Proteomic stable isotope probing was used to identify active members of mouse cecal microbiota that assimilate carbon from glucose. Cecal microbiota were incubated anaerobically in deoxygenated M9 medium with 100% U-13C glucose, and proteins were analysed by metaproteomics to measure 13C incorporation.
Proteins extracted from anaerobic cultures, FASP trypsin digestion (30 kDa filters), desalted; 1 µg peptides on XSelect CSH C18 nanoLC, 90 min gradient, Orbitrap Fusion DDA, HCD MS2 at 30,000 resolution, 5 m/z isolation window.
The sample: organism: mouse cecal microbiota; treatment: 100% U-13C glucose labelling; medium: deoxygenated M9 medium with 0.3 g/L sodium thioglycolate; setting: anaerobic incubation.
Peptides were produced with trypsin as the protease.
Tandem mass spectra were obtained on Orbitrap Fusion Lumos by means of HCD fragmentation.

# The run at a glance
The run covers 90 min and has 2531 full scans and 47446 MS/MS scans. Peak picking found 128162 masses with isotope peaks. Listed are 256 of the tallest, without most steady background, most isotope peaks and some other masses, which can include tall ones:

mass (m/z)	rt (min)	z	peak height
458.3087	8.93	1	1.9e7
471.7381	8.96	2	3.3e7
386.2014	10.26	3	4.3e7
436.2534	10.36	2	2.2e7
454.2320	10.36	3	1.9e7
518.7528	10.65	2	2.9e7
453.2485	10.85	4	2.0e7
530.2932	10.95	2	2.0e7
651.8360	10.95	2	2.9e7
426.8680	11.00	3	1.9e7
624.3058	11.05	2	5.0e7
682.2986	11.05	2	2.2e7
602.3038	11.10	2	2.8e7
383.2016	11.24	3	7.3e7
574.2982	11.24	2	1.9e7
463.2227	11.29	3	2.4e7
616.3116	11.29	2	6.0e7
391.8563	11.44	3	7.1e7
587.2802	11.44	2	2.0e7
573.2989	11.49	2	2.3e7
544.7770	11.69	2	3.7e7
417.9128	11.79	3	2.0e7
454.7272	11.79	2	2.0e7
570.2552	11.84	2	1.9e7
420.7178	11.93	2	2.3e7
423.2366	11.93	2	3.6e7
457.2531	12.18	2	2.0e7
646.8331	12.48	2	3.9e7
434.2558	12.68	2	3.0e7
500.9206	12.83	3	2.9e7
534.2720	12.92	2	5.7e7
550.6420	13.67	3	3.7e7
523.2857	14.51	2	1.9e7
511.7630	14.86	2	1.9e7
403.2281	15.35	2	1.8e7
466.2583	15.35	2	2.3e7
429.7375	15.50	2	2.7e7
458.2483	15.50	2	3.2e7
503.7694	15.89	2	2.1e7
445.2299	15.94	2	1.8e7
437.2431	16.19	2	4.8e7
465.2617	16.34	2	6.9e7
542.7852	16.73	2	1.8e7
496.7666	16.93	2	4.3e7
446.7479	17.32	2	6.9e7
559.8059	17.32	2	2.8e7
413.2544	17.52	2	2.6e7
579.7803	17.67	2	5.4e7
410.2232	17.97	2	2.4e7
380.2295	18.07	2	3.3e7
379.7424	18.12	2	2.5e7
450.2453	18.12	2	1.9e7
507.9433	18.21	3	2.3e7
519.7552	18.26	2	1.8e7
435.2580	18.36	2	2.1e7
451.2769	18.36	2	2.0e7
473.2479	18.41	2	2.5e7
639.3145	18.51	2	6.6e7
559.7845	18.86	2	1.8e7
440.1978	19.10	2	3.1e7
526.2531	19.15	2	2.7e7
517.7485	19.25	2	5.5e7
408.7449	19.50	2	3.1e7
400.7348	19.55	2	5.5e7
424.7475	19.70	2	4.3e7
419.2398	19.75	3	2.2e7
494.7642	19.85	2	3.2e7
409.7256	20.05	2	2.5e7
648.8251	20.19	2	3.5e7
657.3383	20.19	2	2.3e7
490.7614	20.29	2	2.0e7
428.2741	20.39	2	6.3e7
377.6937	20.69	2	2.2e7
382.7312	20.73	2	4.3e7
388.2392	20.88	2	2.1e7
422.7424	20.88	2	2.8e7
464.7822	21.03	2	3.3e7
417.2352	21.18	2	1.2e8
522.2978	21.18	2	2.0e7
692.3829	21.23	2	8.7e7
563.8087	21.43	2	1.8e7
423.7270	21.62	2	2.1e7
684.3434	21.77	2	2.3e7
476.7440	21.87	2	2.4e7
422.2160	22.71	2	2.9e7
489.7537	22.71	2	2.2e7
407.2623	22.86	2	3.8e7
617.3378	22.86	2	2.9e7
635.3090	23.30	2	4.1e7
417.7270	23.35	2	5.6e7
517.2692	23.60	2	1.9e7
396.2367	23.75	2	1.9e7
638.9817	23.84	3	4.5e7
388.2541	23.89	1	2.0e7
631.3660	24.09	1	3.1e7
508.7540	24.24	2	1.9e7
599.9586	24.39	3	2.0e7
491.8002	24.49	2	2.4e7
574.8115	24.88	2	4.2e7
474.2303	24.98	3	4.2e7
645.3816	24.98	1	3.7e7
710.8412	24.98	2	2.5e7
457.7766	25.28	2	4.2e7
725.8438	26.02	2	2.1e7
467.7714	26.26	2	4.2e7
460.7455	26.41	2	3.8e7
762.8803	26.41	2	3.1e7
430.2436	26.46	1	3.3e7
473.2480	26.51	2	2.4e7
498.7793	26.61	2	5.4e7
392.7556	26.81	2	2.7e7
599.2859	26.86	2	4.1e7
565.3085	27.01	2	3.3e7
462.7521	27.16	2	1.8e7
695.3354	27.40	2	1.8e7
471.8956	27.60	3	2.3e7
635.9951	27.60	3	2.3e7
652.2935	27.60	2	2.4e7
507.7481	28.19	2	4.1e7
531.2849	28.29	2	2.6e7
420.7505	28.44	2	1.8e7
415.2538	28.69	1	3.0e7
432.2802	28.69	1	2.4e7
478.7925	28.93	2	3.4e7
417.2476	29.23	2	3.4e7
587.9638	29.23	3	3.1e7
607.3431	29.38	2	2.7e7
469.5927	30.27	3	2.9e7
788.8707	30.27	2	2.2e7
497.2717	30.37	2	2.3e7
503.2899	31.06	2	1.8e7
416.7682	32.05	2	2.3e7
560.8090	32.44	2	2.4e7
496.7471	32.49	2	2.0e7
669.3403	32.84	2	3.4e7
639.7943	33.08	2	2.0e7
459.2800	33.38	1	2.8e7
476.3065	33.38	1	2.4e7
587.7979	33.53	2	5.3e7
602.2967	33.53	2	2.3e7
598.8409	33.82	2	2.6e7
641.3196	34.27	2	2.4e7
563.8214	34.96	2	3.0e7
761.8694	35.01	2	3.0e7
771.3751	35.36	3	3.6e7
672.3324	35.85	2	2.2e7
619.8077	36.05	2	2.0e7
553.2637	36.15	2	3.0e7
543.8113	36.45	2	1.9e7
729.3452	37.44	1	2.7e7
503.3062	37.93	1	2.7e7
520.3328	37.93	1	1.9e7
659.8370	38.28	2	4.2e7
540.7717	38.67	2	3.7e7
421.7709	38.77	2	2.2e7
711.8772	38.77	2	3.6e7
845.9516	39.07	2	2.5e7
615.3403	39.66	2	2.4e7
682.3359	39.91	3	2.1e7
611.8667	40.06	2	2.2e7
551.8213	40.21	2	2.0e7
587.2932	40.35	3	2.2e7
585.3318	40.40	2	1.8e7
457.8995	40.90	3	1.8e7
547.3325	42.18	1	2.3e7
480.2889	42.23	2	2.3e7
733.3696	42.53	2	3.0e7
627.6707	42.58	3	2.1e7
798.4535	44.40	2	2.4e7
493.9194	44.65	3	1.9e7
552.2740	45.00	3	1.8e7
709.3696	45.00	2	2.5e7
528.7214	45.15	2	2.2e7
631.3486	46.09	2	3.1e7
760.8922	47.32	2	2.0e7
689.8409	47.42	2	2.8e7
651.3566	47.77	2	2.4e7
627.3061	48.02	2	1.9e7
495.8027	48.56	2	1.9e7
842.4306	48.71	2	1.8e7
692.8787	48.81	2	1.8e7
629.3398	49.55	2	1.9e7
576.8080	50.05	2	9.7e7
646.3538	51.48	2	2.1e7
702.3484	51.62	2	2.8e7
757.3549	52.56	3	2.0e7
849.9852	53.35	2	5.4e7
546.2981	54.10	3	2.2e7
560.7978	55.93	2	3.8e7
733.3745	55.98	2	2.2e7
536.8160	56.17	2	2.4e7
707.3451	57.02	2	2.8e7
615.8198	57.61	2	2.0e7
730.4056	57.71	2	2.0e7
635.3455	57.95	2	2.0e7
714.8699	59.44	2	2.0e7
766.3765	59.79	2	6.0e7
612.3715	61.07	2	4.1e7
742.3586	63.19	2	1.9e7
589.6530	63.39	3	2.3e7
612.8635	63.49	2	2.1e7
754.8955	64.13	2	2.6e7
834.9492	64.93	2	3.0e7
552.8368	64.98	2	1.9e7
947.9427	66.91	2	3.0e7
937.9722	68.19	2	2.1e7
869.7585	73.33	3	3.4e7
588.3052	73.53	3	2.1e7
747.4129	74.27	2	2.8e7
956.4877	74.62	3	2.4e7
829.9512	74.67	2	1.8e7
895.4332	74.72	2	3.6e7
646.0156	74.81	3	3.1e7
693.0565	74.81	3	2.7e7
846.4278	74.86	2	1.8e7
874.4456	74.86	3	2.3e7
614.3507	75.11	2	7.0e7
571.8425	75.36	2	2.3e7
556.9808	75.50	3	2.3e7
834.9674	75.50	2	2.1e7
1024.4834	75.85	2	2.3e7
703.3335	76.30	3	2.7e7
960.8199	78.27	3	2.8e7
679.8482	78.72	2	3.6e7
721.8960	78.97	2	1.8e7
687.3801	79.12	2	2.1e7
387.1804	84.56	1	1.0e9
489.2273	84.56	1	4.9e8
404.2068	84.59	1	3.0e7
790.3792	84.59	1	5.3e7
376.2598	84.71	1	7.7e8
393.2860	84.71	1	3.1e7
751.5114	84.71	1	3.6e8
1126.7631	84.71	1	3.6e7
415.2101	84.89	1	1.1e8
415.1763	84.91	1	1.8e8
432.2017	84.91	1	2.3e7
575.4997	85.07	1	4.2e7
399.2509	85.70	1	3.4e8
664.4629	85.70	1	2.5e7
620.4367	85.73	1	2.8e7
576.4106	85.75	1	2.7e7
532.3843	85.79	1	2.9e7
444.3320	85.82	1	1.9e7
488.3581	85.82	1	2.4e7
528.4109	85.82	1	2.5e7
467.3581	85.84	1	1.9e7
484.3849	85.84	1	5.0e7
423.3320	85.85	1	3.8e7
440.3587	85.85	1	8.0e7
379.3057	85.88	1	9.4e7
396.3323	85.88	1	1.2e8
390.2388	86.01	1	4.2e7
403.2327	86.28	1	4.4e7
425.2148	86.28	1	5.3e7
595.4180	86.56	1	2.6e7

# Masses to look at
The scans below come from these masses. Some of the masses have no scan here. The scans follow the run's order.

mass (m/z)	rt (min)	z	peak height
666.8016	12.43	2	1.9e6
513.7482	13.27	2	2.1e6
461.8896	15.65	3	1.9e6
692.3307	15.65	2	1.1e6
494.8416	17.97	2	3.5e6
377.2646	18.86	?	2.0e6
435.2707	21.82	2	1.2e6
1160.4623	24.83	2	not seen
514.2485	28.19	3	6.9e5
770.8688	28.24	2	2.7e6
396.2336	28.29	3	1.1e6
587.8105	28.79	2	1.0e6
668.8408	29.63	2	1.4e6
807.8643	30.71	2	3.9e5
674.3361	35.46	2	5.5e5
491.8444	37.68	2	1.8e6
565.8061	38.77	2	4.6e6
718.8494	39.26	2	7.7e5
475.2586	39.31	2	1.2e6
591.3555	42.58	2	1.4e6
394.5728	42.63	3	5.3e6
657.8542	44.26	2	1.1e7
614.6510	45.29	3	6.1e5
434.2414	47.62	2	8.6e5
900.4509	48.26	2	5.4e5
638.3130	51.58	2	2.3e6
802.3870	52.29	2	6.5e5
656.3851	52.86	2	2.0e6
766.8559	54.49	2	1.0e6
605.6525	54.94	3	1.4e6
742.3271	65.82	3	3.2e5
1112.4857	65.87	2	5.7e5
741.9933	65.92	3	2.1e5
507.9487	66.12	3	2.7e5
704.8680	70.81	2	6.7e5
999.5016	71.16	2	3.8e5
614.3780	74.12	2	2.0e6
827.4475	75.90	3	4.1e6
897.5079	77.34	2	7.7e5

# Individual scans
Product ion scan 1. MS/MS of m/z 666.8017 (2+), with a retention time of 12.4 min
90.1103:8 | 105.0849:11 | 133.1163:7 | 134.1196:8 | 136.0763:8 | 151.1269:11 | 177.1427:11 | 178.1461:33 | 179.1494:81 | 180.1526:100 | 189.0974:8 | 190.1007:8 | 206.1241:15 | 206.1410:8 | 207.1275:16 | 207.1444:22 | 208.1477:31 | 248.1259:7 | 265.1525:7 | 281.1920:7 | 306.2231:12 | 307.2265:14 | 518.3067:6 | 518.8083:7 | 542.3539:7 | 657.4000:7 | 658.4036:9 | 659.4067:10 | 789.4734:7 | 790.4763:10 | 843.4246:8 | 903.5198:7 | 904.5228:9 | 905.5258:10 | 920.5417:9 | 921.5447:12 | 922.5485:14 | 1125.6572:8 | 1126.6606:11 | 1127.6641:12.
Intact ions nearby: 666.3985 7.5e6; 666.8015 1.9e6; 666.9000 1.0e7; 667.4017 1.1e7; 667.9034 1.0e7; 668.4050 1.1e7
Call: NDQGEQMNQIR (60%); alternatively another sequence or form (40%)
Peak assignments: no assignments

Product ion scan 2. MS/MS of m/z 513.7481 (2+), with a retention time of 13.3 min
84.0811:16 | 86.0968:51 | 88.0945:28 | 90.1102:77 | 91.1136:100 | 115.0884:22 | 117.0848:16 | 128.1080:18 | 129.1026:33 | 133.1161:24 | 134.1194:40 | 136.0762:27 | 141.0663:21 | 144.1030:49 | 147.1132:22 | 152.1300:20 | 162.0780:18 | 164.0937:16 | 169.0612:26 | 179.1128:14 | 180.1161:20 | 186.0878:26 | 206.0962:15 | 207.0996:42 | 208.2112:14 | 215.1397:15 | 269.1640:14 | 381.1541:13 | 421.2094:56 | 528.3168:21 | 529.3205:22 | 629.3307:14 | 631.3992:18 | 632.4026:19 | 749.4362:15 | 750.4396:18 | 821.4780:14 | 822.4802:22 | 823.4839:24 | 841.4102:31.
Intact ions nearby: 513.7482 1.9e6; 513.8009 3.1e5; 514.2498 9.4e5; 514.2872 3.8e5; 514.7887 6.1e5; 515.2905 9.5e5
Call: ANPDGVYYK (90%)
Peak assignments:
84.08 Imm-K-NH3
129.10 y1-H2O
136.08 Imm-Y
147.11 y1
169.06 b2-NH3
186.09 b2
421.21 y7²⁺
629.33 y5
841.41 y7

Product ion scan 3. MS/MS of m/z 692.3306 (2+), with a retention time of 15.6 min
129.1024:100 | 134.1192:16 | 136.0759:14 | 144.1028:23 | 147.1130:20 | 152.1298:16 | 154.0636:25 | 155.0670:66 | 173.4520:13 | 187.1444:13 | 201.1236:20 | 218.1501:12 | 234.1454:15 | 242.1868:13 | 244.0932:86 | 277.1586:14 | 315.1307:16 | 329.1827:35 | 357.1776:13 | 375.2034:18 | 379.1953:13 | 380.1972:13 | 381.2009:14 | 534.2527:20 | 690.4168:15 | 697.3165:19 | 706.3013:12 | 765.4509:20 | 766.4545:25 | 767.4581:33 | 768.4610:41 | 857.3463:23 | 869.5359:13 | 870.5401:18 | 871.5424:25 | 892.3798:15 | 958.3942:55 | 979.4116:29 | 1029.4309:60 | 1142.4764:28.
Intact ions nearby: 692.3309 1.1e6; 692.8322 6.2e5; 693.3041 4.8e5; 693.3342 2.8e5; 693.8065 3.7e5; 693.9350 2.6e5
Call: KLYSWNDENSK (90%)
Peak assignments:
129.10 y1-H2O
136.08 Imm-Y
147.11 y1
234.15 y2
242.19 b2
706.30 y6
892.38 y7
979.41 y8
1142.48 y9
Likely interfering peptide: AGDIATC(cam)YSNADK/2 at m/z 693.30, with b3 244.09, b4 357.18, y5 534.25, y6 697.32, y7 857.35, y8 958.39, y9 1029.43

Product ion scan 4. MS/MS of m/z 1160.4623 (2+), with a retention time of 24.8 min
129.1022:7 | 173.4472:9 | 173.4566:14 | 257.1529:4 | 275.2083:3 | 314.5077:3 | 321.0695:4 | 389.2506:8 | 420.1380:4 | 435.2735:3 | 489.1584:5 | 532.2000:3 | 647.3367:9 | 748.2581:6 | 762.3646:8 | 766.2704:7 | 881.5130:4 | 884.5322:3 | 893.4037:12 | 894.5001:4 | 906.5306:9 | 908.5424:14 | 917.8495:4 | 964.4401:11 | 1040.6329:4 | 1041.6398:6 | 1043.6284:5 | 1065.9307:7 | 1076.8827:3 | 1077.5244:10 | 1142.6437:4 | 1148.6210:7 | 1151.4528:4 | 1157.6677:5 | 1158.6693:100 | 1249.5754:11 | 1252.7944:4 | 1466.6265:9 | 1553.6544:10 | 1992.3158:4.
Call: GMGTC(cam)C(cam)VSGC(cam)GDIAMDEENKK selected as M+1 (99%)
Peak assignments:
129.10 y1-H2O
275.21 y2
389.25 y3
420.14 C(cam)C(cam)V internal
489.16 b5-H2O
647.34 y5
748.26 b7-H2O
762.36 y6
766.27 b7
893.40 y7
964.44 y8
1065.93 y19²⁺
1077.52 y9
1151.45 precursor-NH3²⁺
1249.58 y11
1466.63 y13
1553.65 y14

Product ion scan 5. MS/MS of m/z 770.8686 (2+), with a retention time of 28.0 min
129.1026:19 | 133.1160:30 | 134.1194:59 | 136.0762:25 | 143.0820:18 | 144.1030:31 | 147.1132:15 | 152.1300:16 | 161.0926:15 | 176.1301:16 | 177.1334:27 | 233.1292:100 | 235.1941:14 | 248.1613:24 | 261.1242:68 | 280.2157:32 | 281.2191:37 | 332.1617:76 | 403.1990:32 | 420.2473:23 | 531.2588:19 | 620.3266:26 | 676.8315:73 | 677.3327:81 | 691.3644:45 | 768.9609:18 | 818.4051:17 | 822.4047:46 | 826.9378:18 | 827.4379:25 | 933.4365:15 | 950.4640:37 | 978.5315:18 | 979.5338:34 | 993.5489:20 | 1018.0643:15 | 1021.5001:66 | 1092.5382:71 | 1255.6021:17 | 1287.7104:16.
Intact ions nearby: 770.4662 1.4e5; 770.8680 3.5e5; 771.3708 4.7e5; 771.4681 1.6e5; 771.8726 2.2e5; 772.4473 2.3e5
Call: STPYAAQMAAETATK (99%)
Peak assignments:
129.10 y1-H2O
136.08 Imm-Y
147.11 y1
161.09 a2
248.16 y2
332.16 PYA internal
403.20 PYAA internal
420.25 y4
531.26 PYAAQ internal
620.33 y6
676.83 y13²⁺
677.33 y13²⁺+i
691.36 y7
822.40 y8
933.44 y9-NH3
950.46 y9
1021.50 y10
1092.54 y11
1255.60 y12

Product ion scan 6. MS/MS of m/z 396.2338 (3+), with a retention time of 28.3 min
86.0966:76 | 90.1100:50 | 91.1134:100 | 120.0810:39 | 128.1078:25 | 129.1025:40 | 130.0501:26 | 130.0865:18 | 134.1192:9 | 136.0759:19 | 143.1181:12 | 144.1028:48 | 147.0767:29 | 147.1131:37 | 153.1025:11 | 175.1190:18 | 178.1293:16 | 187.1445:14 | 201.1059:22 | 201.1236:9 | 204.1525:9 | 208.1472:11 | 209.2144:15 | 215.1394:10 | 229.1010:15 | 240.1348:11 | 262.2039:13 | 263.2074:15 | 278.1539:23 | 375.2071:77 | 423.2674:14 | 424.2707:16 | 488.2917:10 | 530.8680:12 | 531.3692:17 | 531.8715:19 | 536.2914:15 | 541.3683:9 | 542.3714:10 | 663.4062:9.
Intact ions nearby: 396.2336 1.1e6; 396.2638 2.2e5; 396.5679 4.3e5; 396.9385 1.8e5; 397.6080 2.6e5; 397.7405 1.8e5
Call: no confident match

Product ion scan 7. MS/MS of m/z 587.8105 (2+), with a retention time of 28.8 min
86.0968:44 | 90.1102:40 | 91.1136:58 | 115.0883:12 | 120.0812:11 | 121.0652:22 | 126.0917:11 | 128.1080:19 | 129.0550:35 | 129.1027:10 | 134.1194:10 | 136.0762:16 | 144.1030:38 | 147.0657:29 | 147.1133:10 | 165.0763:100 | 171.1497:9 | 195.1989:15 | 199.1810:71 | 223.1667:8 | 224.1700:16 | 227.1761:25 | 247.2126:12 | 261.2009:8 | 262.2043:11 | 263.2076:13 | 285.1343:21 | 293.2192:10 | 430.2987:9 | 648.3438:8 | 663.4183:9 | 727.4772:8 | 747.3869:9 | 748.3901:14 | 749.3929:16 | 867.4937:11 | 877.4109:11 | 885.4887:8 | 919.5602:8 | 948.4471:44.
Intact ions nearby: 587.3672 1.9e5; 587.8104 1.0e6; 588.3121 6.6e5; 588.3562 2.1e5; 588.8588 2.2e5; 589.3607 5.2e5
Call: LIANDVEC(cam)IK (90%)
Peak assignments:
86.10 Imm-L/I
129.10 y1-H2O
147.11 y1
199.18 a2
227.18 b2
648.34 y5
877.41 y7
948.45 y8

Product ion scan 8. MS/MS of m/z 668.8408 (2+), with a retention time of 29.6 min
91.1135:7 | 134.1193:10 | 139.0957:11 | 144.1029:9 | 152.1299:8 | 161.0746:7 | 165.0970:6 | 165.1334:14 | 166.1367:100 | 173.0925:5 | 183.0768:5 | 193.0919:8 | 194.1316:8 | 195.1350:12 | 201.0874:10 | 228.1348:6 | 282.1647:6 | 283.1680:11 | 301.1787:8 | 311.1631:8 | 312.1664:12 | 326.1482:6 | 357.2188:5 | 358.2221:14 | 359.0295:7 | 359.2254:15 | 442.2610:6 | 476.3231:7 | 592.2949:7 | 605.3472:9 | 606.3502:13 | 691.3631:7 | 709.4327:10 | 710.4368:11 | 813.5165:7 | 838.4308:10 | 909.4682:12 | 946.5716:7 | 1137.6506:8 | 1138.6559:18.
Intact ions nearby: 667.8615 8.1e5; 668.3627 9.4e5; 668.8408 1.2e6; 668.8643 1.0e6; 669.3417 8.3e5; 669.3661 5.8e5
Call: EAVQAFVESTQK (90%)
Peak assignments:
173.09 a2
183.08 b2-H2O
201.09 b2
592.29 y5
691.36 y6
838.43 y7
909.47 y8

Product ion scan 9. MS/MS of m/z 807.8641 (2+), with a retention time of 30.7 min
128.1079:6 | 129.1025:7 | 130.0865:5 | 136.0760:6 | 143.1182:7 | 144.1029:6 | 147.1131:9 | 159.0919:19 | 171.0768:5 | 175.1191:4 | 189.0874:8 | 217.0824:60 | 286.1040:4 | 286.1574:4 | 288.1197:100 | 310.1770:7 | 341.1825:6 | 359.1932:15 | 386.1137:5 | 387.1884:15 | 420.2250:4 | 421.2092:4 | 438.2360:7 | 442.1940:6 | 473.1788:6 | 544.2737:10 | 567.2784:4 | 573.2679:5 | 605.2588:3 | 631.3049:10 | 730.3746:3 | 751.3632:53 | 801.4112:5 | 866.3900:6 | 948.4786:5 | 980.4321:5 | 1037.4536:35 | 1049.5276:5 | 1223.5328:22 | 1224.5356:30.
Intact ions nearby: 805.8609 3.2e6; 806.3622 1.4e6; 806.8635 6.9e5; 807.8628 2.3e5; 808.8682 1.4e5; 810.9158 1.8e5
Call: QNC(cam)YTFAVSPDANK (90%)
Peak assignments:
129.10 y1-H2O
130.09 y1-NH3
136.08 Imm-Y
147.11 y1
386.11 b3-NH3
544.27 y5
631.30 y6
730.37 y7
801.41 y8
948.48 y9
1049.53 y10

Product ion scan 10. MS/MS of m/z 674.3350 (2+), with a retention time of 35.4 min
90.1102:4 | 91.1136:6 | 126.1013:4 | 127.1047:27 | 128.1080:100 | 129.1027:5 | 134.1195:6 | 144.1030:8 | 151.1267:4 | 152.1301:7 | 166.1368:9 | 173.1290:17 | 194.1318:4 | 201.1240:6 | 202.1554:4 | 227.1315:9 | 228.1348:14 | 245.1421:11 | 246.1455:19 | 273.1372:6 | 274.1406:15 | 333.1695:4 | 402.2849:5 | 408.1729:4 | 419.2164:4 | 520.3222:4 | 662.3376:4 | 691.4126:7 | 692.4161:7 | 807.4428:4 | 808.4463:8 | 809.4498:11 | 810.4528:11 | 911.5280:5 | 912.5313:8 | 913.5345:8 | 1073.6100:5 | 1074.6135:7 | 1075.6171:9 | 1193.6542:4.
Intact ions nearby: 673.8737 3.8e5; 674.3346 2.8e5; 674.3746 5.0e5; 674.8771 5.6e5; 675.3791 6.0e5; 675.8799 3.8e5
Call: TVEENITDEIGK (60%); alternatively another sequence or form (40%)
Peak assignments:
129.10 y1-H2O
173.13 a2
201.12 b2
662.34 y6

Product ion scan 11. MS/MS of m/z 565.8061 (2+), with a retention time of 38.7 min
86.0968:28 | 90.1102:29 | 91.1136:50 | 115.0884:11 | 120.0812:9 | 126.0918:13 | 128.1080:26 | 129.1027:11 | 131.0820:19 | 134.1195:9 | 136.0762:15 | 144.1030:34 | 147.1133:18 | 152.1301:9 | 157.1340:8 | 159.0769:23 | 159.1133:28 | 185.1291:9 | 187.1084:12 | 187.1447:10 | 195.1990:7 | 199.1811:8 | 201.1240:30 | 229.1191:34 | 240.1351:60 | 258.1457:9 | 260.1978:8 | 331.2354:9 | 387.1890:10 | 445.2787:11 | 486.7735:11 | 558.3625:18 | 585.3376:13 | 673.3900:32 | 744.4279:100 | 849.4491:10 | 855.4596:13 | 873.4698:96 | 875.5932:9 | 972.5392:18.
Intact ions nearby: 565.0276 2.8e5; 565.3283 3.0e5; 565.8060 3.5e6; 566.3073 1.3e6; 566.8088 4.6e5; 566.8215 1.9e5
Call: ASVEADLNALK (99%)
Peak assignments:
86.10 Imm-L/I
129.10 y1-H2O
131.08 a2
147.11 y1
157.13 AL-CO internal
159.08 b2
159.11 SV-CO internal
185.13 AL internal
187.11 SV internal
201.12 VE-CO internal
229.12 VE internal
240.14 b3-H2O
258.15 b3
260.20 y2
331.24 y3
387.19 b4
445.28 y4
486.77 y9²⁺
558.36 y5
673.39 y6
744.43 y7
855.46 y8-H2O
873.47 y8
972.54 y9

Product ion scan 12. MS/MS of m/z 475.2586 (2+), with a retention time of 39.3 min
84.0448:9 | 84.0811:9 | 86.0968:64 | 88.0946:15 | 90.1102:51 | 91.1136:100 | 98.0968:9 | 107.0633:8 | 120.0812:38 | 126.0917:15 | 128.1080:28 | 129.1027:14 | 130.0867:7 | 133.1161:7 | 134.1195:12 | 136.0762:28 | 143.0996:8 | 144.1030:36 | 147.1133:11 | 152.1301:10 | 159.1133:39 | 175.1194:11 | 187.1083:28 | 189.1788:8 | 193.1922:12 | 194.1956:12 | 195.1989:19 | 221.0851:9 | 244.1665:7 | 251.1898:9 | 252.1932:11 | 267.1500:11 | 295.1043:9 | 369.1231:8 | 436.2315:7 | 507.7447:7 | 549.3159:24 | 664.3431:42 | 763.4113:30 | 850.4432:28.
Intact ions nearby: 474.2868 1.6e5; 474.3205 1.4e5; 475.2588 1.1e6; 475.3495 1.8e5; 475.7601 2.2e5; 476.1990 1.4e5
Call: VSVDLNFR (99%)
Peak assignments:
86.10 Imm-L/I
120.08 Imm-F
159.11 a2
175.12 y1
187.11 b2
436.23 y3
549.32 y4
664.34 y5
763.41 y6
850.44 y7

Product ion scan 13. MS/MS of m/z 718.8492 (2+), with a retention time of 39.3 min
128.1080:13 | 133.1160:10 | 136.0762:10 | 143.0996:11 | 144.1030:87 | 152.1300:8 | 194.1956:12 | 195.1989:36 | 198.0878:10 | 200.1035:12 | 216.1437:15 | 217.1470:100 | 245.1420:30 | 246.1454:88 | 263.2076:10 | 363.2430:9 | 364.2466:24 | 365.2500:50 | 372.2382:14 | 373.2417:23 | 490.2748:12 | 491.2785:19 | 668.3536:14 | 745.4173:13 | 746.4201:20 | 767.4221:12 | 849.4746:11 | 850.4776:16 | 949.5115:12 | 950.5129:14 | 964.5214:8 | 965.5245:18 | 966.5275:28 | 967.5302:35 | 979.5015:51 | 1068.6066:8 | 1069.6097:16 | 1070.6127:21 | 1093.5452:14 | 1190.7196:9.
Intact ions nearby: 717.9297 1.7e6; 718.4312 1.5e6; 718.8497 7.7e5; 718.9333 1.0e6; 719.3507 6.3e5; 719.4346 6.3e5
Call: GSAQNPDVFFQAR (40%); alternatively another sequence or form (60%)
Peak assignments:
198.09 b3-H2O
668.35 y5
767.42 y6
979.50 y8
1093.55 y9

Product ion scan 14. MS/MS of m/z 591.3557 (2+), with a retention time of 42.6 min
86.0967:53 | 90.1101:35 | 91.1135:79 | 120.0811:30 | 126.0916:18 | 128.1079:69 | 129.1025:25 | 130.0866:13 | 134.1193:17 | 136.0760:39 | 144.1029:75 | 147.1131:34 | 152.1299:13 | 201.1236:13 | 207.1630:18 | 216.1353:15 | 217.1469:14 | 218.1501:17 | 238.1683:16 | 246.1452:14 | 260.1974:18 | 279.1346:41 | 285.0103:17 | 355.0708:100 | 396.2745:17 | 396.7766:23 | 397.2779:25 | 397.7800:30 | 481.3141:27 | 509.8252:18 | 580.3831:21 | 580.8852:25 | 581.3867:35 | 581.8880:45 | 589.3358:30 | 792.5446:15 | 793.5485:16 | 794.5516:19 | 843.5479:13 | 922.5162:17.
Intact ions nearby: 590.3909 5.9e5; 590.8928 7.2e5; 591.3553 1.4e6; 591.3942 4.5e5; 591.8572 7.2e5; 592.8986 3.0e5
Call: YGPHIQLLLK (90%)
Peak assignments:
86.10 Imm-L/I
129.10 y1-H2O
130.09 y1-NH3
136.08 Imm-Y
147.11 y1
260.20 y2
481.31 y8²⁺
509.83 y9²⁺
922.52 b8

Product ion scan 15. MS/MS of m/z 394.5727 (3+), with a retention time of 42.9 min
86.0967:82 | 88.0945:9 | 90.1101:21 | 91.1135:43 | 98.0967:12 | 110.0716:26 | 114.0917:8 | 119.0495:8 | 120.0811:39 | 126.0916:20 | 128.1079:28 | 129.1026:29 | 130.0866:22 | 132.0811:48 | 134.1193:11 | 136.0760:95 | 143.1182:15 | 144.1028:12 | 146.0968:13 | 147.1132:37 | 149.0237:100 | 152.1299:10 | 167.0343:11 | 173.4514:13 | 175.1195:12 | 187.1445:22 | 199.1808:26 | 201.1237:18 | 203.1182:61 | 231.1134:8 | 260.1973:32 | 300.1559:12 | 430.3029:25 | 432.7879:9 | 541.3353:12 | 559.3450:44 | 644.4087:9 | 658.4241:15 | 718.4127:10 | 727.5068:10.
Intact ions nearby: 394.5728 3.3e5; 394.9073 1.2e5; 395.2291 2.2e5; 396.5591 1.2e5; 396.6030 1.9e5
Call: YGPHIQLLLK (99%)
Peak assignments:
86.10 Imm-L/I
110.07 Imm-H
129.10 y1-H2O
130.09 y1-NH3
136.08 Imm-Y
147.11 y1
187.14 y3²⁺
260.20 y2
432.79 y7²⁺
727.51 y6

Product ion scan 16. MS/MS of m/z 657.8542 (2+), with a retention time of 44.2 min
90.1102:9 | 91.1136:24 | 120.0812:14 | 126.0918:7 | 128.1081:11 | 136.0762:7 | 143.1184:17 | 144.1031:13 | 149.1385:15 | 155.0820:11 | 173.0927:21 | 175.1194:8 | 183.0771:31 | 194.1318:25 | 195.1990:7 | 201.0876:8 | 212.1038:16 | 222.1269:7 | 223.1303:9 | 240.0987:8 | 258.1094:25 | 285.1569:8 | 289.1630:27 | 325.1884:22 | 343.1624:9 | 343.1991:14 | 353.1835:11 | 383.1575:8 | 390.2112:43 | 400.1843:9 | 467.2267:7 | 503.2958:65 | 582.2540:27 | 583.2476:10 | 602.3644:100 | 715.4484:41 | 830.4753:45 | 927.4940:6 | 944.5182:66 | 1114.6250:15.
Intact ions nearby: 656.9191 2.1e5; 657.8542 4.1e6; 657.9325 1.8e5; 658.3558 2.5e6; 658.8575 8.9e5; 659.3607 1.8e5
Call: EAGLNDITLVGGR (99%)
Peak assignments:
173.09 a2
175.12 y1
183.08 b2-H2O
201.09 b2
240.10 b3-H2O
258.11 b3
285.16 GLN internal
289.16 y3
343.16 LND internal
353.18 b4-H2O
400.18 GLND internal
467.23 b5-H2O
582.25 b6-H2O
602.36 y6
715.45 y7
830.48 y8
944.52 y9
1114.63 y11

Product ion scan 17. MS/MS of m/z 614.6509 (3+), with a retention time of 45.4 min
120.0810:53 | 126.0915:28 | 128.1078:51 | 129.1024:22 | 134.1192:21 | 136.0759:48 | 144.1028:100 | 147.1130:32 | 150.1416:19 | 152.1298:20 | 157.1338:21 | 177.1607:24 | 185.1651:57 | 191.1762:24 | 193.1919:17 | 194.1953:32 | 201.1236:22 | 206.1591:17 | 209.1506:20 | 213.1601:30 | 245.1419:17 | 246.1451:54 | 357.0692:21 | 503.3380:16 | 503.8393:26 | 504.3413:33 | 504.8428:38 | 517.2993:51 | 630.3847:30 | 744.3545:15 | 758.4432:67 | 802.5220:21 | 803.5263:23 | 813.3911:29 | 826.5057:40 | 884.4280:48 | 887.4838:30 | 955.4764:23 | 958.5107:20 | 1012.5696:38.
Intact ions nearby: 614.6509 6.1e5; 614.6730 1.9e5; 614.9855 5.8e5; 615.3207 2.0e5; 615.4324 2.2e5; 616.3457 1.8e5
Call: LAGHESFAAAEGAIGIAEK (90%)
Peak assignments:
120.08 Imm-F
129.10 y1-H2O
147.11 y1
157.13 a2
517.30 y5
630.38 y6
758.44 y8
813.39 b8
884.43 b9
887.48 y9

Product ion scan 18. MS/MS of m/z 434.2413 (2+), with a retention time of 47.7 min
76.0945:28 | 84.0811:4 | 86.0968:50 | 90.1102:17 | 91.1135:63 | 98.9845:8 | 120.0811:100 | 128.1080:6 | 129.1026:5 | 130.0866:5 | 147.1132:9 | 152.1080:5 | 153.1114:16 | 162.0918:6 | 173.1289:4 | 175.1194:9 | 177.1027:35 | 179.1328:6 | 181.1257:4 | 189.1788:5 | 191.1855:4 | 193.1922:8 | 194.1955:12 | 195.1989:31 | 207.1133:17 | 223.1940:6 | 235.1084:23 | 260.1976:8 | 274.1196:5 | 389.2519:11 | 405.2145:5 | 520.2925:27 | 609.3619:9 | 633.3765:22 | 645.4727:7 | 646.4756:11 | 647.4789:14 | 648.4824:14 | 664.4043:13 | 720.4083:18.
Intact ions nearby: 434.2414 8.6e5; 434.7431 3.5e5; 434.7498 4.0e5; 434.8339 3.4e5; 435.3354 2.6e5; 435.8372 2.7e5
Call: FSIMTLR (50%); alternatively FSLMTLR (50%)
Peak assignments under the best match:
86.10 Imm-L/I
120.08 Imm-F
175.12 y1
207.11 a2
235.11 b2
389.25 y3
520.29 y4
633.38 y5
720.41 y6

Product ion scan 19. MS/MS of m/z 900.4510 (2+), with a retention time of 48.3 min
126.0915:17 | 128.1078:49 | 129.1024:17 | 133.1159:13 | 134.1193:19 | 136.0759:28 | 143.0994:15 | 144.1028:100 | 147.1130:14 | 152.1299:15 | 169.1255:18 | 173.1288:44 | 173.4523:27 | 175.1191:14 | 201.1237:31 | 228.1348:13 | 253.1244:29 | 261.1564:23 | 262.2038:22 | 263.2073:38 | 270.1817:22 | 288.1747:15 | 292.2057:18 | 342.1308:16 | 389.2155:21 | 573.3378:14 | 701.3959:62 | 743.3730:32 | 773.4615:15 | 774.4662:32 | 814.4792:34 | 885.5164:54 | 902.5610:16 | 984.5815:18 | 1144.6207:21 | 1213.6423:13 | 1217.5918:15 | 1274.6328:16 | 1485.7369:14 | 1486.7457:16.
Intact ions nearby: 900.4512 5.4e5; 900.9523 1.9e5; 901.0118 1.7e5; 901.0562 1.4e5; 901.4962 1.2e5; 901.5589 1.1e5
Call: SLNPDEC(cam)VAIGAAIQGGK (99%)
Peak assignments:
129.10 y1-H2O
147.11 y1
173.13 a2
201.12 b2
261.16 y3
342.13 PDE internal
389.22 y4
573.34 y6
701.40 y8
743.37 y15²⁺
814.48 y9
885.52 y10
984.58 y11
1144.62 y12
1485.74 y15
1486.75 y15+i

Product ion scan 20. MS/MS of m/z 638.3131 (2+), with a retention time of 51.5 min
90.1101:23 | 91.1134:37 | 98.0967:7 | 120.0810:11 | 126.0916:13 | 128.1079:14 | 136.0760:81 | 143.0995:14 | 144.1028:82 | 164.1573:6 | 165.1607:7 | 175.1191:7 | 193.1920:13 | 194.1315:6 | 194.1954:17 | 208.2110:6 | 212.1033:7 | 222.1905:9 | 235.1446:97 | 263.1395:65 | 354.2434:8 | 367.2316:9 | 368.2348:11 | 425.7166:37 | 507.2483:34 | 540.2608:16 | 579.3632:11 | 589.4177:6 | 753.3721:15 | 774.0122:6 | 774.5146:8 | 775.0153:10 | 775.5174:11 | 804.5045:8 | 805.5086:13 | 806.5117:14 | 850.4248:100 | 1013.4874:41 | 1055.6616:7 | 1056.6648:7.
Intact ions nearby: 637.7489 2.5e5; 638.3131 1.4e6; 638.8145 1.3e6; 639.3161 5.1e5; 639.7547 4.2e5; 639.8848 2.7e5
Call: YVYPNVFMSR (99%)
Peak assignments:
120.08 Imm-F
136.08 Imm-Y
175.12 y1
212.10 PN internal
235.14 a2
263.14 b2
425.72 y7²⁺
507.25 y8²⁺
540.26 y4
753.37 y6
850.42 y7
1013.49 y8

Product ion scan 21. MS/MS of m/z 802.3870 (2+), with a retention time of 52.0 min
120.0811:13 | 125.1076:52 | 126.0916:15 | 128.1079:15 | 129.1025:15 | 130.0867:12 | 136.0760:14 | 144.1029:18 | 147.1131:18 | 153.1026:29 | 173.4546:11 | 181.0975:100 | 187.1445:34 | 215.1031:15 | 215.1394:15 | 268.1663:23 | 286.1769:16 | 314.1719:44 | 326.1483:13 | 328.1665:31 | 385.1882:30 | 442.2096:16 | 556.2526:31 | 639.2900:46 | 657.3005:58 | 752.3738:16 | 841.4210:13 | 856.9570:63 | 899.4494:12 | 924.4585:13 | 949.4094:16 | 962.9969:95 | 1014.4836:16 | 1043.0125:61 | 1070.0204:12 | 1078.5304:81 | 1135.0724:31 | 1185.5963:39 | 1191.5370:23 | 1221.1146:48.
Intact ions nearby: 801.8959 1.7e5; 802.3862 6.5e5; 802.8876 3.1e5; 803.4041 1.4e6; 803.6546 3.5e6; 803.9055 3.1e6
Call: VDVVLEC(cam)SGFYTSK (90%)
Peak assignments:
120.08 Imm-F
129.10 y1-H2O
130.09 y1-NH3
136.08 Imm-Y
147.11 y1
215.10 b2
286.18 a3
314.17 b3
949.41 y8
1191.54 y10

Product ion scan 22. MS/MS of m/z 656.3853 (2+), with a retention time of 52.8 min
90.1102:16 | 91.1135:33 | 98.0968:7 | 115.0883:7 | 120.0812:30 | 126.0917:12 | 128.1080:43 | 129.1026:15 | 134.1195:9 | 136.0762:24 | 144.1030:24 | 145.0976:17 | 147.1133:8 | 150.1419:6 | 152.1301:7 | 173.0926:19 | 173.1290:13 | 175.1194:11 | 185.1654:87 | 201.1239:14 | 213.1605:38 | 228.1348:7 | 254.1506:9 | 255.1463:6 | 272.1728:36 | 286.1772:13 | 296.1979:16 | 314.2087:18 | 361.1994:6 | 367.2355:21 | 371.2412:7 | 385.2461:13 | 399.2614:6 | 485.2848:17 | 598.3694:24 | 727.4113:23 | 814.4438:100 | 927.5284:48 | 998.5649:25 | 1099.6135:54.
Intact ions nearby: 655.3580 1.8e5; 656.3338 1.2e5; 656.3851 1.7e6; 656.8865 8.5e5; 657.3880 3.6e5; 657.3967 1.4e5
Call: LVTALSELNVPR (99%)
Peak assignments:
145.10 TA-CO internal
173.09 TA internal
173.13 VT-CO internal
175.12 y1
185.17 a2
201.12 VT internal
213.16 b2
228.13 LN internal
255.15 y2-NH3
272.17 y2
286.18 TAL internal
296.20 b3-H2O
314.21 b3
367.24 b4-H2O
371.24 y3
385.25 b4
485.28 y4
598.37 y5
727.41 y6
814.44 y7
927.53 y8
998.56 y9
1099.61 y10

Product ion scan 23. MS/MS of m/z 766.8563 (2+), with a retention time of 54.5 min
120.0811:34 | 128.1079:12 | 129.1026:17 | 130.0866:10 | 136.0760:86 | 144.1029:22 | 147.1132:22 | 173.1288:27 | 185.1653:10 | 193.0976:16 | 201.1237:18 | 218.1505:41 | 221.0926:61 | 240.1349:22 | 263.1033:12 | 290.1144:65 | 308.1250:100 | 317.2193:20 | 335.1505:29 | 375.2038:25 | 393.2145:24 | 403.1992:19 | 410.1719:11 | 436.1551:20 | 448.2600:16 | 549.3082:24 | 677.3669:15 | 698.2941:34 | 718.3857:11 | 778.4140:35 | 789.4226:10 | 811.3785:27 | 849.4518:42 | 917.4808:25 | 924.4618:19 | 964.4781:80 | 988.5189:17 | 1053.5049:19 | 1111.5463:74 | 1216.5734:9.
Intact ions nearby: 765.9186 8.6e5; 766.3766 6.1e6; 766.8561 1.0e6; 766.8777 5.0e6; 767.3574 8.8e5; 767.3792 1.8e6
Call: GSATYELIFTDC(cam)R (99%)
Peak assignments:
120.08 Imm-F
136.08 Imm-Y
335.15 y2
698.29 y5
811.38 y6
924.46 y7
964.48 b9-H2O
1053.50 y8
1216.57 y9

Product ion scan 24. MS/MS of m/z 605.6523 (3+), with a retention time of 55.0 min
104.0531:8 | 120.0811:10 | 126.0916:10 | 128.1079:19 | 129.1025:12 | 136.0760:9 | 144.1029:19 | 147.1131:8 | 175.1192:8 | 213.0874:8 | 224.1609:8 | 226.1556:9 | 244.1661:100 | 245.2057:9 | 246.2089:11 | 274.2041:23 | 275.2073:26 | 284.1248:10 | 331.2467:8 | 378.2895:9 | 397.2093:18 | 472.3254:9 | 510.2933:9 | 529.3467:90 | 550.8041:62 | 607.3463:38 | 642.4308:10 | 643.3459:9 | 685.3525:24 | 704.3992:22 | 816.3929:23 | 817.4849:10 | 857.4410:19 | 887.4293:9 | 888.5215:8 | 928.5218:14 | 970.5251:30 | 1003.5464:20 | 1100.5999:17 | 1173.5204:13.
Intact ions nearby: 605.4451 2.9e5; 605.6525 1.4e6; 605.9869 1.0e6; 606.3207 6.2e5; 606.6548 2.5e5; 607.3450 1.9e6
Call: KQLDEAMAGDNIGALLR (90%)
Peak assignments:
104.05 Imm-M
120.08 b2-H2O²⁺
175.12 y1
472.33 y4
529.35 y5
642.43 y6
685.35 b6
816.39 b7
887.43 b8
928.52 y9
1173.52 b11

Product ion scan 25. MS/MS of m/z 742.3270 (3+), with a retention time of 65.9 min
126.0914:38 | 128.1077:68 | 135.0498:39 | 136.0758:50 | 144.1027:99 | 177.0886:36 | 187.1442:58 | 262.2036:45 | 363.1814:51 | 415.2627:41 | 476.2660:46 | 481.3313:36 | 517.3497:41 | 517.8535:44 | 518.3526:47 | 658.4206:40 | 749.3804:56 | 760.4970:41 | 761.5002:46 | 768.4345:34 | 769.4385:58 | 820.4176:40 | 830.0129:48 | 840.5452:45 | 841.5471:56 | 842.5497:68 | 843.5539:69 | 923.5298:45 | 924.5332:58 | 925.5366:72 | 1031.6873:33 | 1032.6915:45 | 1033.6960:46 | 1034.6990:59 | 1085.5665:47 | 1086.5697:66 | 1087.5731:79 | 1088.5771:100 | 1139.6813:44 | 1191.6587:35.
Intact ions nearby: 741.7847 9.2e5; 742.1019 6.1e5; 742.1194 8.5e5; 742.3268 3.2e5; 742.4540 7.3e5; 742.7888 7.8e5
Call: TLC(cam)YFNTETNC(cam)AC(cam)ILGMR selected as M+1 (60%); alternatively another sequence or form (40%)
Peak assignments:
136.08 Imm-Y
187.14 a2
363.18 y3
476.27 y4
749.38 y6
820.42 y7

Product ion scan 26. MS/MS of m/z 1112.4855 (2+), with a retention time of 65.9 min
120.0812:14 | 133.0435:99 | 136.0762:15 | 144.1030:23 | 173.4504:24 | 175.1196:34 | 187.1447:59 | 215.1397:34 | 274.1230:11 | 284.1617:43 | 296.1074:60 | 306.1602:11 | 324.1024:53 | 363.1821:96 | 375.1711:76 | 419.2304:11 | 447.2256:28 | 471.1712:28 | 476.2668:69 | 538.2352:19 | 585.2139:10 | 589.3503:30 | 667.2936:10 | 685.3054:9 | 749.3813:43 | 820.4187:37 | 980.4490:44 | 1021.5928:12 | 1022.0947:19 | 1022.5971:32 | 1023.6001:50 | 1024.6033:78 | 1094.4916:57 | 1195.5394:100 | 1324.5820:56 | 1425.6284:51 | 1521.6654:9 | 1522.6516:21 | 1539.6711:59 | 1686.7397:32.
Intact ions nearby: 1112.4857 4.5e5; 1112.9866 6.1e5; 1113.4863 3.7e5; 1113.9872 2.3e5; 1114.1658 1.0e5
Call: TLC(cam)YFNTETNC(cam)AC(cam)ILGMR (99%)
Peak assignments:
120.08 Imm-F
133.04 Imm-C(cam)
136.08 Imm-Y
175.12 y1
187.14 a2
215.14 b2
274.12 LC(cam) internal
296.11 C(cam)Y-CO internal
306.16 y2
324.10 C(cam)Y internal
363.18 y3
375.17 b3
471.17 C(cam)YF internal
476.27 y4
538.24 b4
585.21 C(cam)YFN internal
589.35 y5
667.29 b5-H2O
685.31 b5
749.38 y6
820.42 y7
980.45 y8
1094.49 y9
1195.54 y10
1324.58 y11
1425.63 y12
1521.67 y13-H2O
1522.65 y13-NH3
1539.67 y13
1686.74 y14

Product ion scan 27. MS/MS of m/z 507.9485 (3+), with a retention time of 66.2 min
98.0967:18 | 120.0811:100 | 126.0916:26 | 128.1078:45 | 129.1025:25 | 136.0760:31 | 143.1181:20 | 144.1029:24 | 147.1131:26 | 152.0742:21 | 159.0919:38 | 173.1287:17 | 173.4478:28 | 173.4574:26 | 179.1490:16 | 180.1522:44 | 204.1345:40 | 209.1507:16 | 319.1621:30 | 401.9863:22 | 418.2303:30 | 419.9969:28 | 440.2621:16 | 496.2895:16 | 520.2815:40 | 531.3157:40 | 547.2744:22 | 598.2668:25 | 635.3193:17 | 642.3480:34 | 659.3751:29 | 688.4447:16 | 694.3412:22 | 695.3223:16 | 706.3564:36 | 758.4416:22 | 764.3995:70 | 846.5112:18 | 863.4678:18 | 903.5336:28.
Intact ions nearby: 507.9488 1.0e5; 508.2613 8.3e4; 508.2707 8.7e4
Call: KYDLPFVQLVN(deam)GK (99%)
Peak assignments:
120.08 Imm-F
129.10 y1-H2O
136.08 Imm-Y
147.11 y1
204.13 y2
319.16 y3
418.23 y4
520.28 b4
531.32 y5
642.35 y6-NH3
659.38 y6
758.44 y7
764.40 b6
863.47 b7

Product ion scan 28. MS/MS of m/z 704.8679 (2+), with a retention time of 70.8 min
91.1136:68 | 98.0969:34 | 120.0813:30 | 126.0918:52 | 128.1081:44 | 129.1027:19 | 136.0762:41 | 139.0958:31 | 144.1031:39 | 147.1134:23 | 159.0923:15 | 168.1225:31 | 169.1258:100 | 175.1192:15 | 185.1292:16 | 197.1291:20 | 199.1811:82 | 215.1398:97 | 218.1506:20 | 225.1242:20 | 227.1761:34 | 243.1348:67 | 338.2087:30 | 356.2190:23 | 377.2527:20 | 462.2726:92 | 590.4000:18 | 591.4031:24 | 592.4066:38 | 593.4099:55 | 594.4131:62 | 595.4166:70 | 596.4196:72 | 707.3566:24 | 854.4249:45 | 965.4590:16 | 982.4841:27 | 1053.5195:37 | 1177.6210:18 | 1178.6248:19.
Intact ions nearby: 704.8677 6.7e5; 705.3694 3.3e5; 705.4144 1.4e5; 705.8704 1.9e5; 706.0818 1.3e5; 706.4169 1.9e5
Call: ELLAQFNMPFAK (99%)
Peak assignments:
120.08 Imm-F
129.10 y1-H2O
147.11 y1
215.14 a2
218.15 y2
225.12 b2-H2O
243.13 b2
338.21 b3-H2O
356.22 b3
462.27 y4
707.36 y6
854.42 y7
965.46 y8-NH3
982.48 y8
1053.52 y9

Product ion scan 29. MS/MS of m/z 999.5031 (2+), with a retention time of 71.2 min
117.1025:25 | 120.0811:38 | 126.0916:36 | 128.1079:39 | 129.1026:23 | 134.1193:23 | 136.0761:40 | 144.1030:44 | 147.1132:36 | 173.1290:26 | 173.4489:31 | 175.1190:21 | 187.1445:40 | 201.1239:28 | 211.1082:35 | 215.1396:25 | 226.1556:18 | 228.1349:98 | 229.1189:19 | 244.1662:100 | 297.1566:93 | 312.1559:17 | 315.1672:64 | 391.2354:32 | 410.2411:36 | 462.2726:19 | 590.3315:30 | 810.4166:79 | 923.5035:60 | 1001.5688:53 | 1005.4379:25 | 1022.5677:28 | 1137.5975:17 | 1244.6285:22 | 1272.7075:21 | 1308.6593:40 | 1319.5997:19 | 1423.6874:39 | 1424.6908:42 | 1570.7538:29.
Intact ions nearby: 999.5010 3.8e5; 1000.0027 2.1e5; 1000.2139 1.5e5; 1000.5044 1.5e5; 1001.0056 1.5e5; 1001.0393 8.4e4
Call: VQSLFDGNDVIGYQAFPK (99%)
Peak assignments:
120.08 Imm-F
129.10 y1-H2O
136.08 Imm-Y
147.11 y1
173.13 SL-CO internal
201.12 SL internal
211.11 b2-NH3
226.16 y2-H2O
228.13 b2
244.17 y2
297.16 b3-H2O
315.17 b3
391.24 y3
410.24 b4-H2O
462.27 y4
590.33 y5
810.42 y7
923.50 y8
1022.57 y9
1137.60 y10
1308.66 y12
1423.69 y13
1424.69 y13+i
1570.75 y14

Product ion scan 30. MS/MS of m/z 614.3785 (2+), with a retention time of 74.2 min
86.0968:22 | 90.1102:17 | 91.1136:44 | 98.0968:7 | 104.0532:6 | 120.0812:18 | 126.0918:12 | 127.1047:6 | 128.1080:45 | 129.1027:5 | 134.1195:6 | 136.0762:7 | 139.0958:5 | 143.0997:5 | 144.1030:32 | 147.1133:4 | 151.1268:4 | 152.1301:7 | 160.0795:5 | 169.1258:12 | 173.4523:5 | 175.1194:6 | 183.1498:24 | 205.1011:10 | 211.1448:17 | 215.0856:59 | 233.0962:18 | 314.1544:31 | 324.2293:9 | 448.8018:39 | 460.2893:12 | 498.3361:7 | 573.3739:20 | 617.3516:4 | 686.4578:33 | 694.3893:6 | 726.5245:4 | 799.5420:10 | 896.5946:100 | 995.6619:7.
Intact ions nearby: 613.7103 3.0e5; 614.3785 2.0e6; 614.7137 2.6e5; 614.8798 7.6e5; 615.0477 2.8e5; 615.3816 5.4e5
Call: MTVPILIATLR (99%)
Peak assignments:
86.10 Imm-L/I
104.05 Imm-M
175.12 y1
183.15 PI-CO internal
205.10 a2
211.14 PI internal
215.09 b2-H2O
233.10 b2
314.15 b3-H2O
324.23 PIL internal
448.80 y8²⁺
460.29 y4
498.34 y9²⁺
573.37 y5
686.46 y6
799.54 y7
896.59 y8
995.66 y9

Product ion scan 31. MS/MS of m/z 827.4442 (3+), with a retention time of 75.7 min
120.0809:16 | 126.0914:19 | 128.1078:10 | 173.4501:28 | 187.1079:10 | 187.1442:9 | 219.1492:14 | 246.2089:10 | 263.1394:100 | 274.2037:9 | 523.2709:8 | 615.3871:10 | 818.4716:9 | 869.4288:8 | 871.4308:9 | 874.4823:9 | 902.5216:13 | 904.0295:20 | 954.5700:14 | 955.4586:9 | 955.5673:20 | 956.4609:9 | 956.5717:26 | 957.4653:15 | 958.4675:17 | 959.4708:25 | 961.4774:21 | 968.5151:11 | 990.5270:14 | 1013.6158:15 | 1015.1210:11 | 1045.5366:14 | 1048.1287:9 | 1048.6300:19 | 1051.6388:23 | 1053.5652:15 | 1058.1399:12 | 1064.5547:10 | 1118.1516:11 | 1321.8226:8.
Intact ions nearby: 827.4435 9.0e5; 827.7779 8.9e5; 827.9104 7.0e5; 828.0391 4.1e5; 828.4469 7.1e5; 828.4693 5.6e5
Call: VFQGLSGLTNNLFVPDKLEFNK (60%); alternatively another sequence or form (40%)
Peak assignments:
120.08 Imm-F
219.15 a2
968.52 y17²⁺
990.53 y8
1053.57 y19²⁺

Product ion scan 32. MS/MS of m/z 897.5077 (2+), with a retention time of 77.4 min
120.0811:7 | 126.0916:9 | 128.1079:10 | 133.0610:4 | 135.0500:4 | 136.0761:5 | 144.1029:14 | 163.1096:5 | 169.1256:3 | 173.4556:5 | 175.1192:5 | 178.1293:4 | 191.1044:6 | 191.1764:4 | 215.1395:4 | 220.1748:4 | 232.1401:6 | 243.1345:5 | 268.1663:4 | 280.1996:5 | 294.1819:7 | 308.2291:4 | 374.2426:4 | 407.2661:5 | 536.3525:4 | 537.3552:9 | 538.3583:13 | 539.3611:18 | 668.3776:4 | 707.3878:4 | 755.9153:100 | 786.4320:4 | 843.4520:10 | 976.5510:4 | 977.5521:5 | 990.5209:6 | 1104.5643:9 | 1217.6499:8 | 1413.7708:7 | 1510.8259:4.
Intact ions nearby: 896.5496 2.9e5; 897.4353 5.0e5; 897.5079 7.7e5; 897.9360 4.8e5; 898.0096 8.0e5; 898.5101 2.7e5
Call: LGIPPVLNFGPC(cam)LAIGR (99%)
Peak assignments:
120.08 Imm-F
175.12 y1
232.14 y2
268.17 GIP internal
294.18 PPV internal
407.27 IPPV internal
668.38 PPVLNF internal
707.39 y13²⁺
755.92 y14²⁺
786.43 y7
843.45 y8
990.52 y9
1104.56 y10
1217.65 y11
1413.77 y13
1510.83 y14

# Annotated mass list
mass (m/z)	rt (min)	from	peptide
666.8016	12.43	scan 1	NDQGEQMNQIR (uncertain)
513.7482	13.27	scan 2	ANPDGVYYK
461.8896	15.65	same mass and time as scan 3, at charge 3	KLYSWNDENSK
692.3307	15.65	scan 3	KLYSWNDENSK
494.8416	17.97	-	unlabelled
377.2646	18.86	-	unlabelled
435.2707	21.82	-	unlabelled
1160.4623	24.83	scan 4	GMGTC(cam)C(cam)VSGC(cam)GDIAMDEENKK selected as M+1
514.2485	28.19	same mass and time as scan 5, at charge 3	STPYAAQMAAETATK
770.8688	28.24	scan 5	STPYAAQMAAETATK
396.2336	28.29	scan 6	unlabelled
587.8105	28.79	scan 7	LIANDVEC(cam)IK
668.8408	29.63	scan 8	EAVQAFVESTQK
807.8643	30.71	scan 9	QNC(cam)YTFAVSPDANK
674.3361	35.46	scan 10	TVEENITDEIGK (uncertain)
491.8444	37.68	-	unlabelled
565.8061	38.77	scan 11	ASVEADLNALK
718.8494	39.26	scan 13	GSAQNPDVFFQAR (only a guess)
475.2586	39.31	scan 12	VSVDLNFR
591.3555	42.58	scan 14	YGPHIQLLLK
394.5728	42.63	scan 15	YGPHIQLLLK
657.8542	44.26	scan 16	EAGLNDITLVGGR
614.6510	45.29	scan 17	LAGHESFAAAEGAIGIAEK
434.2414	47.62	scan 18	FSIMTLR (I or L uncertain)
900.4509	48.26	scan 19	SLNPDEC(cam)VAIGAAIQGGK
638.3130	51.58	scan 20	YVYPNVFMSR
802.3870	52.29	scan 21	VDVVLEC(cam)SGFYTSK
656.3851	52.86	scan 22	LVTALSELNVPR
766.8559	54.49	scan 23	GSATYELIFTDC(cam)R
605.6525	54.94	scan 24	KQLDEAMAGDNIGALLR
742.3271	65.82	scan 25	TLC(cam)YFNTETNC(cam)AC(cam)ILGMR selected as M+1 (uncertain)
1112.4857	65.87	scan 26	TLC(cam)YFNTETNC(cam)AC(cam)ILGMR
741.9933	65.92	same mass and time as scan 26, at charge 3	TLC(cam)YFNTETNC(cam)AC(cam)ILGMR
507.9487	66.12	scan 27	KYDLPFVQLVN(deam)GK
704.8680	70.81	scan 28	ELLAQFNMPFAK
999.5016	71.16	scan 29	VQSLFDGNDVIGYQAFPK
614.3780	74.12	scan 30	MTVPILIATLR
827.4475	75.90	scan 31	VFQGLSGLTNNLFVPDKLEFNK (uncertain)
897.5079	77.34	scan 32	LGIPPVLNFGPC(cam)LAIGR